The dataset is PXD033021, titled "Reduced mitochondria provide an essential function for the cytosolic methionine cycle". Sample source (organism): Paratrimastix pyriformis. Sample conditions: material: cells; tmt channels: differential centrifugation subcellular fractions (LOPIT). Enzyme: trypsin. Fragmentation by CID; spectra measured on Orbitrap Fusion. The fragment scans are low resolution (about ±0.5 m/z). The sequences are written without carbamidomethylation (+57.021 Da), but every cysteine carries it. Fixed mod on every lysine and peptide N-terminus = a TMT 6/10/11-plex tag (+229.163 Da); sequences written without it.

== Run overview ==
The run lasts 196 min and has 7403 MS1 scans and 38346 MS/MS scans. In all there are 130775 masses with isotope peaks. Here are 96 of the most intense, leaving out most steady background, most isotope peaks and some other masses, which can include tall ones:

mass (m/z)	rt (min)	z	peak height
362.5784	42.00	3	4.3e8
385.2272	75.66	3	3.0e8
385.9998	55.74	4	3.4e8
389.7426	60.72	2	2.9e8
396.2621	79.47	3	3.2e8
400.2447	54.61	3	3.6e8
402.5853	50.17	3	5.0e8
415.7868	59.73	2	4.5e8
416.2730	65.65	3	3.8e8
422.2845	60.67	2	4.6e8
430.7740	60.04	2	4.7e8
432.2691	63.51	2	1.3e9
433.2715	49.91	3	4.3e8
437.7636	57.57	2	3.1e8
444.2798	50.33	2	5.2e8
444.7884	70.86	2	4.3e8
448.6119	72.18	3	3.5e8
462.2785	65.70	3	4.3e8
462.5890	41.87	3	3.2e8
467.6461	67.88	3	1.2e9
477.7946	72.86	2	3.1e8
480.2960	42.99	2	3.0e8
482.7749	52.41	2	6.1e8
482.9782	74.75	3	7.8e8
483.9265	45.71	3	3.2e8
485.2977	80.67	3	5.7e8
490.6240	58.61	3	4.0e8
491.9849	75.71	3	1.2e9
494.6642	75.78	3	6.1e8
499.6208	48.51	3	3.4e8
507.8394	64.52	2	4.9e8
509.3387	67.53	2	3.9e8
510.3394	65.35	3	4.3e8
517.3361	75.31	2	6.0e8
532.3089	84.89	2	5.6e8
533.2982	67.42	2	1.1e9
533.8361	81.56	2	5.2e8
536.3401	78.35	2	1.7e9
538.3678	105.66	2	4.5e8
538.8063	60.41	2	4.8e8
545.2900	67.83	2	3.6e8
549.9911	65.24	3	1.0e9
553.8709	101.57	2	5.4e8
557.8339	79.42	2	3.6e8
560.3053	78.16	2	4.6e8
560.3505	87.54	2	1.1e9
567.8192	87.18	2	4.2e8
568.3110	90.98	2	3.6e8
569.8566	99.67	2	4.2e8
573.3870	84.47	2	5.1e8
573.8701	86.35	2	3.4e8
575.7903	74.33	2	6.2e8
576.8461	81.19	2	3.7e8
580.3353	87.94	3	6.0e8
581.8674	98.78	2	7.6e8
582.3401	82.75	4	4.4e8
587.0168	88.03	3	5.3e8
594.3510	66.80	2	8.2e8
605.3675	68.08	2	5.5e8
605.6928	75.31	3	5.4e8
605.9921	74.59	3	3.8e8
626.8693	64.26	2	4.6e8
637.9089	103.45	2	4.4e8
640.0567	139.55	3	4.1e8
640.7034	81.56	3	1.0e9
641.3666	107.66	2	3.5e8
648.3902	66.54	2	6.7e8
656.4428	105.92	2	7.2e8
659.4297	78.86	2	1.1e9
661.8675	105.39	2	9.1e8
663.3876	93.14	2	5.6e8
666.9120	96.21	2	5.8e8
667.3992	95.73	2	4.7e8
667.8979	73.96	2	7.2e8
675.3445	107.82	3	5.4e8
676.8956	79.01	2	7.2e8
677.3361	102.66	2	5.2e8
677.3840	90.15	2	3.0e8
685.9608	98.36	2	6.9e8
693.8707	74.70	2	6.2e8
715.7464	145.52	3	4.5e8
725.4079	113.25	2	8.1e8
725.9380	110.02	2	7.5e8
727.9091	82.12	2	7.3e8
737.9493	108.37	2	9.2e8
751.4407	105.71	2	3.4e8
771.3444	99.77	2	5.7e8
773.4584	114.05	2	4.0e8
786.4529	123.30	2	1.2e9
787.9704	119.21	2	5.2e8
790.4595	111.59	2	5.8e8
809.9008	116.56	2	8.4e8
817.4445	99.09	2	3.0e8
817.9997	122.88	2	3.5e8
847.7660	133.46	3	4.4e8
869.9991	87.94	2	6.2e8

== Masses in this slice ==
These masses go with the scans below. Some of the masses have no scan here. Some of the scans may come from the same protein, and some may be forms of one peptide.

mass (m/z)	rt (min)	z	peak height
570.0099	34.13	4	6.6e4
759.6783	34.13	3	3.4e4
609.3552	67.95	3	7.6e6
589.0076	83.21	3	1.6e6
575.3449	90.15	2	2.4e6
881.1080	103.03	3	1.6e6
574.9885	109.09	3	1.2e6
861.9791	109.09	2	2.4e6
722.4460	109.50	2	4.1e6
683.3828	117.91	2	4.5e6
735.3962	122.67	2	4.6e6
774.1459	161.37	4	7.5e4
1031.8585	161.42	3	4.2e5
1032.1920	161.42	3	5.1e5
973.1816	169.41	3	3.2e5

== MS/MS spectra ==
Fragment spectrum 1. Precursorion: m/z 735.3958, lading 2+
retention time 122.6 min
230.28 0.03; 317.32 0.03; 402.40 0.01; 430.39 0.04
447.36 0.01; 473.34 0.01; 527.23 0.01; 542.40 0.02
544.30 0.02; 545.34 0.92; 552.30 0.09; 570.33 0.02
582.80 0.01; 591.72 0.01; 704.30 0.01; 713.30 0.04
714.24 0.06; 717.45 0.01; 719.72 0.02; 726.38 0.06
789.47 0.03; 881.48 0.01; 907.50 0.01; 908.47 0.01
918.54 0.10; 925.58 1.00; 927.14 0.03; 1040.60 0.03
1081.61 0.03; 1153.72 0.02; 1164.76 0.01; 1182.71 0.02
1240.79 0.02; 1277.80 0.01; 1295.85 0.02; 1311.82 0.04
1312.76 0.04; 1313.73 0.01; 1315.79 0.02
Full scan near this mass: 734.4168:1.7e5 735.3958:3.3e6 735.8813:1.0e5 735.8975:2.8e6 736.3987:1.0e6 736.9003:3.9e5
Putative peptide: SLDPFEYTLR
Estimated probability: 99%
Protein: ATP-binding cassette sub-family A member 1 (PAPYR_655, A0ABQ8UU58)
Interpreted peaks: y7 925.58 | b3 545.34 | b6 918.54 | y4 552.30 | b2 430.39 | y8 1040.60 | b1 317.32 | b5 789.47 | b7 1081.61 | b8 1182.71 | b9 1295.85 | a2 402.40

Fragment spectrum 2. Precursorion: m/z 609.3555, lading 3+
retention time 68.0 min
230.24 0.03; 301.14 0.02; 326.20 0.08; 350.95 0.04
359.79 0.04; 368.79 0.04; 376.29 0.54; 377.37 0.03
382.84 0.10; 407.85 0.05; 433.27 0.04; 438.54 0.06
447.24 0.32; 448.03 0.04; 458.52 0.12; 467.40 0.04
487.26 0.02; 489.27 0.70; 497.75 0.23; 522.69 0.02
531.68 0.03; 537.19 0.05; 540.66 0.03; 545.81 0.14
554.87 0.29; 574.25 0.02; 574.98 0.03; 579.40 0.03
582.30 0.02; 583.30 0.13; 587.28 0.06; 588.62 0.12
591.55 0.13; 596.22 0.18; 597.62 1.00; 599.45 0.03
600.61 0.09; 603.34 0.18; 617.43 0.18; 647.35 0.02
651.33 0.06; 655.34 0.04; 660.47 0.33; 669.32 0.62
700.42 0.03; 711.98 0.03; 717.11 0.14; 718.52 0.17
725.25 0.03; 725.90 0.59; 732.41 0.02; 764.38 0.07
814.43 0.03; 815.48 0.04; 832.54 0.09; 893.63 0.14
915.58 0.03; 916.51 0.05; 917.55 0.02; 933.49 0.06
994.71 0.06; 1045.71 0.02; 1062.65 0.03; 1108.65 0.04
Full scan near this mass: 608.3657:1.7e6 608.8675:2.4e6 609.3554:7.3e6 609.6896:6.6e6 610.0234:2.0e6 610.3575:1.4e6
Putative peptide: AHVNIETNTQLK
Estimated probability: 99%
Protein: Protein transport protein SEC23 (PAPYR_9636, A0ABQ8UF08)
Interpreted peaks: y2 489.27 | b10²⁺ 669.32 | b11²⁺ 725.90 | y1 376.29 | b10-H2O²⁺ 660.47 | b6²⁺ 447.24 | b8²⁺ 554.87 | b7²⁺ 497.75 | y3 617.43 | precursor-H2O³⁺ 603.34 | y4 718.52 | b8-H2O²⁺ 545.81 | b6 893.63 | b11-H2O²⁺ 717.11 | y8²⁺ 588.62 | y6-H2O²⁺ 458.52 | b5²⁺ 382.84 | y5 832.54 | b4²⁺ 326.20 | b5 764.38 | b4 651.33 | y6 933.49 | b7 994.71 | y6-NH3 916.51 | y4²⁺ 359.79 | y5-NH3 815.48 | y6²⁺ 467.40 | b8 1108.65 | y7 1062.65 | y3-H2O 599.45 | y4-H2O 700.42 | y1 M+1 377.37 | y5-H2O 814.43 | y6-H2O 915.58 | y6-NH3 M+1 917.55 | b1 301.14

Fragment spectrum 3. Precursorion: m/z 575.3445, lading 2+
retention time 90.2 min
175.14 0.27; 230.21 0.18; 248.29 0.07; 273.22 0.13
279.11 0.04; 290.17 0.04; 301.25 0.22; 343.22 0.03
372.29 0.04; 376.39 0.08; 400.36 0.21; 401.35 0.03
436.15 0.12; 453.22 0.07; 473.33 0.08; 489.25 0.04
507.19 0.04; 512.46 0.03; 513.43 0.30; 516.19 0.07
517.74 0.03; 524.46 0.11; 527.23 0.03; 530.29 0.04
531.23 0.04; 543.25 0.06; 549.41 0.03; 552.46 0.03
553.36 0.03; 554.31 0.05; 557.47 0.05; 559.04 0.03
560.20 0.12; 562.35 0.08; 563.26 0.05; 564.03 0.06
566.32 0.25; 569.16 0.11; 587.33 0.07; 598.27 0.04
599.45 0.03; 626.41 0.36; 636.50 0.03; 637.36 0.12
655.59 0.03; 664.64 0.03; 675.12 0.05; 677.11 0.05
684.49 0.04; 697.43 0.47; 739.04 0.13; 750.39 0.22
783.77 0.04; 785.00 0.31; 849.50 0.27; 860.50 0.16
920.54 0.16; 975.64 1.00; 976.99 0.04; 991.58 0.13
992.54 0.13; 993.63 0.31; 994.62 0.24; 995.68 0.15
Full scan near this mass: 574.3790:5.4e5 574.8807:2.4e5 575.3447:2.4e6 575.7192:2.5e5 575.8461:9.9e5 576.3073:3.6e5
Putative peptide: AVLLAYDR
Estimated probability: 99%
Protein: Exportin-T (PAPYR_693, A0ABQ8UU86)
Interpreted peaks: b7 975.64 | b5 697.43 | b4 626.41 | b3 513.43 | y7 849.50 | y1 175.14 | precursor-H2O²⁺ 566.32 | y6 750.39 | b1 301.25 | b2 400.36 | b6 860.50 | a1 273.22 | y5 637.36 | y3-NH3 436.15 | y4 524.46 | y3 453.22 | y2 290.17 | y4-NH3 507.19 | a2 372.29 | b2 M+1 401.35

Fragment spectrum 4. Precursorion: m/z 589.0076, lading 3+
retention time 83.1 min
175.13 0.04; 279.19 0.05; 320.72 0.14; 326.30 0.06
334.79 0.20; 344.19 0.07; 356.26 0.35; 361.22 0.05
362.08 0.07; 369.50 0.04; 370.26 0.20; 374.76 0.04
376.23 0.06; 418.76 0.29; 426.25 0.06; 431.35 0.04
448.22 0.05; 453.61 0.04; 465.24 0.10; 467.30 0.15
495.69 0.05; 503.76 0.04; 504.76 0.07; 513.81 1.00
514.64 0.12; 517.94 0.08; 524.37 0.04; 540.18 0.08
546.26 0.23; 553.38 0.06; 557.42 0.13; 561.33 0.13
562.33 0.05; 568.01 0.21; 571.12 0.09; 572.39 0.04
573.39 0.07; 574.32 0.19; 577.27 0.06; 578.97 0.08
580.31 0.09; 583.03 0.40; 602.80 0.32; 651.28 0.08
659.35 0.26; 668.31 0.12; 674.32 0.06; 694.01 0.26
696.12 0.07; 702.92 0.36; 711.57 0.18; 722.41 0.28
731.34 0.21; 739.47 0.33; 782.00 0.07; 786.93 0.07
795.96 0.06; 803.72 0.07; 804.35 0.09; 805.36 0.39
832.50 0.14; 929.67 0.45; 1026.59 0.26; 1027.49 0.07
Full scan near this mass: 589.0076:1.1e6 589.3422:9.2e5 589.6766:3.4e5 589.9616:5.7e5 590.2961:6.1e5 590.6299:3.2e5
Putative peptide: RGPQAPPTGIISWR
Estimated probability: 99%
Protein: Adaptor protein complex 1 (AP-1) (PAPYR_3422, A0ABQ8UMI6)
Interpreted peaks: y9²⁺ 513.81 | y8 929.67 | precursor-H2O³⁺ 583.03 | b12²⁺ 702.92 | b5 739.47 | b10²⁺ 602.80 | b6²⁺ 418.76 | b5-NH3 722.41 | b12-H2O²⁺ 694.01 | b11²⁺ 659.35 | y9 1026.59 | b9²⁺ 546.26 | y6 731.34 | b4²⁺ 334.79 | b5²⁺ 370.26 | b7²⁺ 467.30 | y7 832.50 | y4 561.33 | b4 668.31 | y8²⁺ 465.24 | b8²⁺ 517.94 | y9-H2O²⁺ 504.76 | y2-NH3 344.19 | y9 M+1 1027.49 | b13-H2O²⁺ 786.93 | b13²⁺ 795.96 | b2-NH3 426.25 | y5 674.32 | y4 M+1 562.33 | y2 361.22 | y3 448.22 | y1 175.13

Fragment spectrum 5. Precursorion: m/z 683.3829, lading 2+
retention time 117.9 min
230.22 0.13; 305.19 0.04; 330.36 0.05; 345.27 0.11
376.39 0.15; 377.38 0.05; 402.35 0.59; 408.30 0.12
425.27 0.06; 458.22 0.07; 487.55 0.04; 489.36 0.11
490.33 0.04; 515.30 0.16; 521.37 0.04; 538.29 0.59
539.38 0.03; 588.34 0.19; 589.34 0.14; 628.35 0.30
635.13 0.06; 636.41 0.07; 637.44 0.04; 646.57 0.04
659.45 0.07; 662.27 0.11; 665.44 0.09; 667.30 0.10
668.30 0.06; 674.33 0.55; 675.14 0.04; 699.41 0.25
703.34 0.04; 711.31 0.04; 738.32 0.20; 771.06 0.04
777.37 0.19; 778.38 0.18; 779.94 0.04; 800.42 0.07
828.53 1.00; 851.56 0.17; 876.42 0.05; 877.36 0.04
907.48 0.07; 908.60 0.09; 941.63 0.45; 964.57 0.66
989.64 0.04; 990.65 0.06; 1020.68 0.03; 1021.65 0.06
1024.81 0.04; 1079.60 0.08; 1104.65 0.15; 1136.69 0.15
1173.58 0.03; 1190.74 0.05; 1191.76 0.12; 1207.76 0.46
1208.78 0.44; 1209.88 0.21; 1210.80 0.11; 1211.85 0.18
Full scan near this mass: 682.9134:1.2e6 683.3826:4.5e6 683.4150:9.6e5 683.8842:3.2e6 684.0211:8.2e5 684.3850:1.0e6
Putative peptide: GDLLAEIYSR
Estimated probability: 99%
Protein: ATP-binding cassette sub-family A member 1 (PAPYR_655, A0ABQ8UU58)
Interpreted peaks: b6 828.53 | y8 964.57 | y4 538.29 | b2 402.35 | precursor-H2O²⁺ 674.33 | b7 941.63 | b4 628.35 | b5 699.41 | y6 738.32 | y7 851.56 | b3 515.30 | b8 1104.65 | b9 1191.76 | y3-NH3 408.30 | y5 667.30 | y9 1079.60 | y5 M+1 668.30 | y3 425.27 | y4-NH3 521.37 | y4 M+1 539.38 | b9-H2O 1173.58

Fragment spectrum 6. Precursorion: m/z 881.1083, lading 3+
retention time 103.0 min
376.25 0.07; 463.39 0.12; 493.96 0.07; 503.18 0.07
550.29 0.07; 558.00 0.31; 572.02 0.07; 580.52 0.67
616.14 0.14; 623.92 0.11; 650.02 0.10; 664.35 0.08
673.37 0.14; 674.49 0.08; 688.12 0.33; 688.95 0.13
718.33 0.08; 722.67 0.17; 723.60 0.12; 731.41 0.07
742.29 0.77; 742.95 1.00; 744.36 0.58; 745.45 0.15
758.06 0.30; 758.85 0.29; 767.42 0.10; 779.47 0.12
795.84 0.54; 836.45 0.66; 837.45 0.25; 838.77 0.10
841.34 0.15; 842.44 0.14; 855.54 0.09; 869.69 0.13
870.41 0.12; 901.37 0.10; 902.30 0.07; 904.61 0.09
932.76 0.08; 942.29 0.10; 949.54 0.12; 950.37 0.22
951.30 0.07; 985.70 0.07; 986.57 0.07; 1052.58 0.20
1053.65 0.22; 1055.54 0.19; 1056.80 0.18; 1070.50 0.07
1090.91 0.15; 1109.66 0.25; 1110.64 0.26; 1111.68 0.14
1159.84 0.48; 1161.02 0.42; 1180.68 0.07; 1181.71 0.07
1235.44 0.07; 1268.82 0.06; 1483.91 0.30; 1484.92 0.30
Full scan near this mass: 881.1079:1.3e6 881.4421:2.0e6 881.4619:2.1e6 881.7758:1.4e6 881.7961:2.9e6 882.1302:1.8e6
Putative peptide: LVFEHMQMESAGPNPQLEQAR
Estimated probability: 99%
Protein: Adaptor protein complex 1 (AP-1) (PAPYR_3422, A0ABQ8UMI6)
Interpreted peaks: y6 744.36 | b12²⁺ 795.84 | b9²⁺ 688.12 | b7²⁺ 558.00 | b11-H2O²⁺ 758.06 | y10 1109.66 | y9 1052.58 | y7 841.34 | y6 M+1 745.45 | y5 616.14 | b15²⁺ 949.54 | b14²⁺ 901.37 | b5 855.54 | b4 718.33 | b10²⁺ 731.41 | b6²⁺ 493.96 | b17²⁺ 1070.50 | y11 1180.68 | y4 503.18

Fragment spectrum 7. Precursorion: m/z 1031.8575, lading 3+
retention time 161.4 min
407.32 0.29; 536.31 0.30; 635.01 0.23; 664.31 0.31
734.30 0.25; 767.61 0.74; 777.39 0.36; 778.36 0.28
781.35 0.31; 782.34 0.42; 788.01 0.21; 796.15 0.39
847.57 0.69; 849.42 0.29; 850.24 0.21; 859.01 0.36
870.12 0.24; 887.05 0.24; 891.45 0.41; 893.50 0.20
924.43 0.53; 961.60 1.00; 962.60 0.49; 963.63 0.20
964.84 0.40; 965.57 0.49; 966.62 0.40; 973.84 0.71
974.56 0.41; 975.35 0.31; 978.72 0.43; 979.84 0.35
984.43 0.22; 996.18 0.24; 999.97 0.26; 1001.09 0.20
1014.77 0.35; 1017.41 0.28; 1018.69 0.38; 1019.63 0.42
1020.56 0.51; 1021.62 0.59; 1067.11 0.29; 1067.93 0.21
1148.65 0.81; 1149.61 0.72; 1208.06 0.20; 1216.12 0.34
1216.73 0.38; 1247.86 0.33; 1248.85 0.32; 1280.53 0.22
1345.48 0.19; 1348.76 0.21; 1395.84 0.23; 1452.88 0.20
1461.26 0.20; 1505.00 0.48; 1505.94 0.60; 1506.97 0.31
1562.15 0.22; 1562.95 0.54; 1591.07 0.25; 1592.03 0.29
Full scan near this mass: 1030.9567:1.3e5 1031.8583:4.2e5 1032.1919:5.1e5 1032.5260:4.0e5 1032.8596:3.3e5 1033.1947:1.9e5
Putative peptide: IMLFINGPCTQGPGMVLGSNLQETMR
Estimated probability: 99%
Protein: Protein transport protein SEC23 (PAPYR_9636, A0ABQ8UF08)
Interpreted peaks: b6 961.60 | y10 1148.65 | y10 M+1 1149.61 | b16²⁺ 973.84 | b5 847.57 | b15²⁺ 924.43 | b6 M+1 962.60 | y7 891.45 | b7 1018.69 | y6 777.39 | b21²⁺ 1216.12 | y11 1247.86 | y11 M+1 1248.85 | y5 664.31 | y4 536.31 | y20²⁺ 1067.11 | y3 407.32 | b14-H2O²⁺ 849.42 | a10 1348.76

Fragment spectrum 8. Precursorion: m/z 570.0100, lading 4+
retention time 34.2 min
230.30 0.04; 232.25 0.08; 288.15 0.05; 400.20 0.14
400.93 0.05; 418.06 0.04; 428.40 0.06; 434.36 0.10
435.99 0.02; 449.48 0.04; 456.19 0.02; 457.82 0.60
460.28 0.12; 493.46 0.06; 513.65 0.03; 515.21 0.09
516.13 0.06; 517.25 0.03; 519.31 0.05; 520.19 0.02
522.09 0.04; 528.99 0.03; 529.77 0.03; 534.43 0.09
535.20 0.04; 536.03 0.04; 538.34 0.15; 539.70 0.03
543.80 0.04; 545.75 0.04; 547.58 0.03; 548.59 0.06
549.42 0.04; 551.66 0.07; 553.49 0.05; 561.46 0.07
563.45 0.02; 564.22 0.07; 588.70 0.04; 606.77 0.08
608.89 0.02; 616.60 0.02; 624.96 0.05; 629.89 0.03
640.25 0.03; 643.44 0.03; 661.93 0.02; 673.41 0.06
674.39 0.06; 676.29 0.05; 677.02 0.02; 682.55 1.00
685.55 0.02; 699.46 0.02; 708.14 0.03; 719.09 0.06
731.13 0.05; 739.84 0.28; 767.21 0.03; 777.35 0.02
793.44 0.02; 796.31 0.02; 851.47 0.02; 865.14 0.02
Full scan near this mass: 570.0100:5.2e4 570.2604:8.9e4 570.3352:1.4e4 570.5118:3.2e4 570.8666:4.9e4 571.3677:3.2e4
Putative peptide: DDSESVDRDDDRQPGEGR
Estimated probability: 98%
Protein: Uncharacterized protein (PAPYR_867, A0ABQ8UV65)
Interpreted peaks: b10²⁺ 682.55 | y8²⁺ 457.82 | b11²⁺ 739.84 | y4-H2O or y7²⁺ 400.20 | b2 460.28 | y11³⁺ 434.36 | y5 515.21 | y2 232.25 | y16³⁺ 606.77 | a3 519.31 | b4 676.29 | y6 643.44

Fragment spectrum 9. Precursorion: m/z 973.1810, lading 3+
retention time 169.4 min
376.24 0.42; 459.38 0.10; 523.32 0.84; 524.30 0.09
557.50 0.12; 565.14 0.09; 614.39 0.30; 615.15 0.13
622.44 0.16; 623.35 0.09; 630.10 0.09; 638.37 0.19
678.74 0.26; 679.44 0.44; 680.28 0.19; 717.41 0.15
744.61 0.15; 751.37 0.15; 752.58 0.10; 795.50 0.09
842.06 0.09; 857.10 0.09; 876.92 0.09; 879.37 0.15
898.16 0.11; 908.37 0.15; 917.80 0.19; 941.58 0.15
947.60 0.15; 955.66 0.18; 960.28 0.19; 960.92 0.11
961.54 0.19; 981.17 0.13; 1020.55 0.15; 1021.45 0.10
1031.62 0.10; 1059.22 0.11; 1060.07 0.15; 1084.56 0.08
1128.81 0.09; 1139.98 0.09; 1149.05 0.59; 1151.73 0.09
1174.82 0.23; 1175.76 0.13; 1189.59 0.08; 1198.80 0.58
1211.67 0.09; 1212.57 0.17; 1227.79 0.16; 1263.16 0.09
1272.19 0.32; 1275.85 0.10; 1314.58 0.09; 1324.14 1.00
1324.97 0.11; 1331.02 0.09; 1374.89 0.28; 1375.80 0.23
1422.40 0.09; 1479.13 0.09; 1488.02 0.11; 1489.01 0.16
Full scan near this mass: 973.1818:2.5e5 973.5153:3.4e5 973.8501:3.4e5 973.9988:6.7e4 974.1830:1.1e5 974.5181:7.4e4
Putative peptide: DLVECTGGLTVLTDSFTQEVFK
Estimated probability: 99%
Protein: Protein transport protein SEC23 (PAPYR_9636, A0ABQ8UF08)
Interpreted peaks: y2 523.32 | b19²⁺ 1149.05 | y1 376.24 | b11 1374.89 | b11 M+1 1375.80 | y3 622.44 | y4 751.37 | b12²⁺ 744.61 | y5 879.37 | b6 947.60 | b3 557.50 | y2 M+1 524.30

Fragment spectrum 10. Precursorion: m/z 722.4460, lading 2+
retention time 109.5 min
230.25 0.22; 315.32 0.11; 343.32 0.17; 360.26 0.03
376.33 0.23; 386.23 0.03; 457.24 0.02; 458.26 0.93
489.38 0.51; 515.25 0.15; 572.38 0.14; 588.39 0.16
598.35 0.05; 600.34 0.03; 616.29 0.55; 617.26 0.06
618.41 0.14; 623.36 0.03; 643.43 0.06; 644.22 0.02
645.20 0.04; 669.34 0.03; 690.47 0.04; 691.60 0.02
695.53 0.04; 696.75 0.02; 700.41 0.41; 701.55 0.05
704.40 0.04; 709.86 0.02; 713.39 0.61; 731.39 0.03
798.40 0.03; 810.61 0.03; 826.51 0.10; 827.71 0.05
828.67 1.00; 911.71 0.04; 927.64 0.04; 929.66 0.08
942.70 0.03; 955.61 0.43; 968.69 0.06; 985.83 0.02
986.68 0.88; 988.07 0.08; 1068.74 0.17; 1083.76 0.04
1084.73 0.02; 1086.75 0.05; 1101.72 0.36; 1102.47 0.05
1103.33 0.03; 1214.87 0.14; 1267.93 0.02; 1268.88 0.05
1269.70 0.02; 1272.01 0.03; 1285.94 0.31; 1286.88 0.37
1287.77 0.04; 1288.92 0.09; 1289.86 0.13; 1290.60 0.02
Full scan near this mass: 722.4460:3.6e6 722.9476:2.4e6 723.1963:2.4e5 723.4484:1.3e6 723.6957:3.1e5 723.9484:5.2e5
Putative peptide: IDGTPLELK
Estimated probability: 99%
Protein: ATP-binding cassette sub-family A member 1 (PAPYR_655, A0ABQ8UU58)
Interpreted peaks: y5 828.67 | b2 458.26 | y7 986.68 | b4 616.29 | y2 489.38 | b7 955.61 | y8 1101.72 | y1 376.33 | b1 343.32 | b8 1068.74 | a4 588.39 | b3 515.25 | y3 618.41 | a1 315.32 | b6 826.51 | y6 929.66 | b4 M+1 617.26 | y7-H2O 968.69 | b6 M+1 827.71 | b4-H2O 598.35 | a7 927.64 | y8-H2O 1083.76 | y6-H2O 911.71 | b5-H2O 695.53 | y4 731.39 | y5-H2O 810.61 | y3-H2O 600.34

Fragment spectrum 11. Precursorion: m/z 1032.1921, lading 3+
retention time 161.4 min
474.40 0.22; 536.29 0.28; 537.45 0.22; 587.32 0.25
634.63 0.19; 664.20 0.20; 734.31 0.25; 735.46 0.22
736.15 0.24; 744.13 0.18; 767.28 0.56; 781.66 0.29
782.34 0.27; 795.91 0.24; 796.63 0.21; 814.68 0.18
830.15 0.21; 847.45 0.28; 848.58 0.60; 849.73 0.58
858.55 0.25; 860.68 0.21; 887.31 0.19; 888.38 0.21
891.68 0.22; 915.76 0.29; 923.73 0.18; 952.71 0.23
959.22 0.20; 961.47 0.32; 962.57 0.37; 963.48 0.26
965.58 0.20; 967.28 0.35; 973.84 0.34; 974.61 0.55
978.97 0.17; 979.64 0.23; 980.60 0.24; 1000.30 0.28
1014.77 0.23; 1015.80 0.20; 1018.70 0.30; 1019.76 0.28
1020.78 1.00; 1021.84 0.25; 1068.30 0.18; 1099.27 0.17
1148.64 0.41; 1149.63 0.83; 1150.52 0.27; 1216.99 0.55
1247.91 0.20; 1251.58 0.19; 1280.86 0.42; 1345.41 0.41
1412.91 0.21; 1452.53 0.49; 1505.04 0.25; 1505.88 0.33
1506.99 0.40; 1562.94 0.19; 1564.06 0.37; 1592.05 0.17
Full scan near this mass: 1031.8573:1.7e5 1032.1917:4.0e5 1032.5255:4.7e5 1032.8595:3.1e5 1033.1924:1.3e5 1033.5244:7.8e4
Putative peptide: IMLFINGPCTQGPGMVLGSNLQETMR as its M+1 isotope
Estimated probability: 95%
Protein: Protein transport protein SEC23 (PAPYR_9636, A0ABQ8UF08)
Interpreted peaks: y14²⁺ 767.28 | y10 1148.64 | b16²⁺ 973.84 | b6 961.47 | b7 1018.70 | b5 847.45 | y4 536.29 | b3 587.32 | b4 734.31 | b14²⁺ 858.55 | b2 474.40 | y7 891.68 | b13²⁺ 830.15 | y5 664.20

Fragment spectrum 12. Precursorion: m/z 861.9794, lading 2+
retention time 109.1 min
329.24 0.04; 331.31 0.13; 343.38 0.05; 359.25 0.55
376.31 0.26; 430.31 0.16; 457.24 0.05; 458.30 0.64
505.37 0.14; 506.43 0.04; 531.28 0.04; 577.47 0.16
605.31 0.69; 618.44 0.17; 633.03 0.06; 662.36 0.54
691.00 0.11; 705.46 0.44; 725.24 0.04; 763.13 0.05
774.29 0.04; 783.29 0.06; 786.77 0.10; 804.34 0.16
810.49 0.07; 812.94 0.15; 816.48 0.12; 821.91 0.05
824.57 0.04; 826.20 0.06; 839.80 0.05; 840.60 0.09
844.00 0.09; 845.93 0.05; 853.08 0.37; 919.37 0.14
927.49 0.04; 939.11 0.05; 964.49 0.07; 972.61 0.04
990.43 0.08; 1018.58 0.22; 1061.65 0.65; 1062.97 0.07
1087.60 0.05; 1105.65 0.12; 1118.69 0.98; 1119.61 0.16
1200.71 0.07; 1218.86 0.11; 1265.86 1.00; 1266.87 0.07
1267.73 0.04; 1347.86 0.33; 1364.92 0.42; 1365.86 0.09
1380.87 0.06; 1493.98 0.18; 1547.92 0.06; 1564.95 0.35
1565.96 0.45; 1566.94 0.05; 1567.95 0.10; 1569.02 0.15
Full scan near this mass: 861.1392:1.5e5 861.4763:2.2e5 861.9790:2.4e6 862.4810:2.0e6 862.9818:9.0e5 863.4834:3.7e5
Putative peptide: EVFGPCVSLEK
Estimated probability: 99%
Protein: ATP-binding cassette sub-family A member 1 (PAPYR_655, A0ABQ8UU58)
Interpreted peaks: y9 1265.86 | y8 1118.69 | b3 605.31 | y7 1061.65 | b2 458.30 | b1 359.25 | b4 662.36 | y4 705.46 | y10 1364.92 | precursor-H2O²⁺ 853.08 | b10 1347.86 | y1 376.31 | b7 1018.58 | y3 618.44 | a3 577.47 | y8 M+1 1119.61 | a2 430.31 | y5 804.34 | b6 919.37 | y2 505.37 | a1 331.31 | b8 1105.65 | b9 1218.86 | y10 M+1 1365.86 | y6 964.49 | b9-H2O 1200.71 | y9 M+1 1266.87 | b8-H2O 1087.60 | y7²⁺ 531.28 | y2 M+1 506.43

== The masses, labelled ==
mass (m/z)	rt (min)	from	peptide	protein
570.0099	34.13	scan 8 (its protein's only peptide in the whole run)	DDSESVDRDDDRQPGEGR	Uncharacterized protein (A0ABQ8UV65) (rests on one peptide)
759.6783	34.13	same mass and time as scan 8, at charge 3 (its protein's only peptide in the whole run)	DDSESVDRDDDRQPGEGR	Uncharacterized protein (A0ABQ8UV65) (rests on one peptide)
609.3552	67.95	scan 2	AHVNIETNTQLK	Protein transport protein SEC23 (A0ABQ8UF08)
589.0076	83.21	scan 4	RGPQAPPTGIISWR	Adaptor protein complex 1 (AP-1) (A0ABQ8UMI6)
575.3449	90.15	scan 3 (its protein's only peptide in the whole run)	AVLLAYDR	Exportin-T (A0ABQ8UU86) (rests on one peptide)
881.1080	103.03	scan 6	LVFEHMQMESAGPNPQLEQAR	Adaptor protein complex 1 (AP-1) (A0ABQ8UMI6)
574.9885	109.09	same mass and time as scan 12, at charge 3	EVFGPCVSLEK	ATP-binding cassette sub-family A member 1 (A0ABQ8UU58)
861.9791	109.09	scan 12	EVFGPCVSLEK	ATP-binding cassette sub-family A member 1 (A0ABQ8UU58)
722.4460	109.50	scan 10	IDGTPLELK	ATP-binding cassette sub-family A member 1 (A0ABQ8UU58)
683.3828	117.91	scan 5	GDLLAEIYSR	ATP-binding cassette sub-family A member 1 (A0ABQ8UU58)
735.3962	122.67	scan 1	SLDPFEYTLR	ATP-binding cassette sub-family A member 1 (A0ABQ8UU58)
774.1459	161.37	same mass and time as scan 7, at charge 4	IMLFINGPCTQGPGMVLGSNLQETMR	Protein transport protein SEC23 (A0ABQ8UF08)
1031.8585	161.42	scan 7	IMLFINGPCTQGPGMVLGSNLQETMR	Protein transport protein SEC23 (A0ABQ8UF08)
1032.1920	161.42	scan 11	IMLFINGPCTQGPGMVLGSNLQETMR as its M+1 isotope	Protein transport protein SEC23 (A0ABQ8UF08)
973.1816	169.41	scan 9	DLVECTGGLTVLTDSFTQEVFK	Protein transport protein SEC23 (A0ABQ8UF08)

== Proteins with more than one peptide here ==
- Scans 1, 5, 10 and 12: 4 peptides of ATP-binding cassette sub-family A member 1 (PAPYR_655, A0ABQ8UU58). These scans cover residues 143-152, 666-674, 694-703 and 1755-1765 of its 1825 residues.
- Scans 2, 7, 9 and 11: 3 peptides of Protein transport protein SEC23 (PAPYR_9636, A0ABQ8UF08). These scans cover residues 218-255 and 295-316 of its 697 residues.
- Scans 4 and 6: 2 peptides of Adaptor protein complex 1 (AP-1) (PAPYR_3422, A0ABQ8UMI6). These scans cover residues 147-160 and 218-238 of its 474 residues.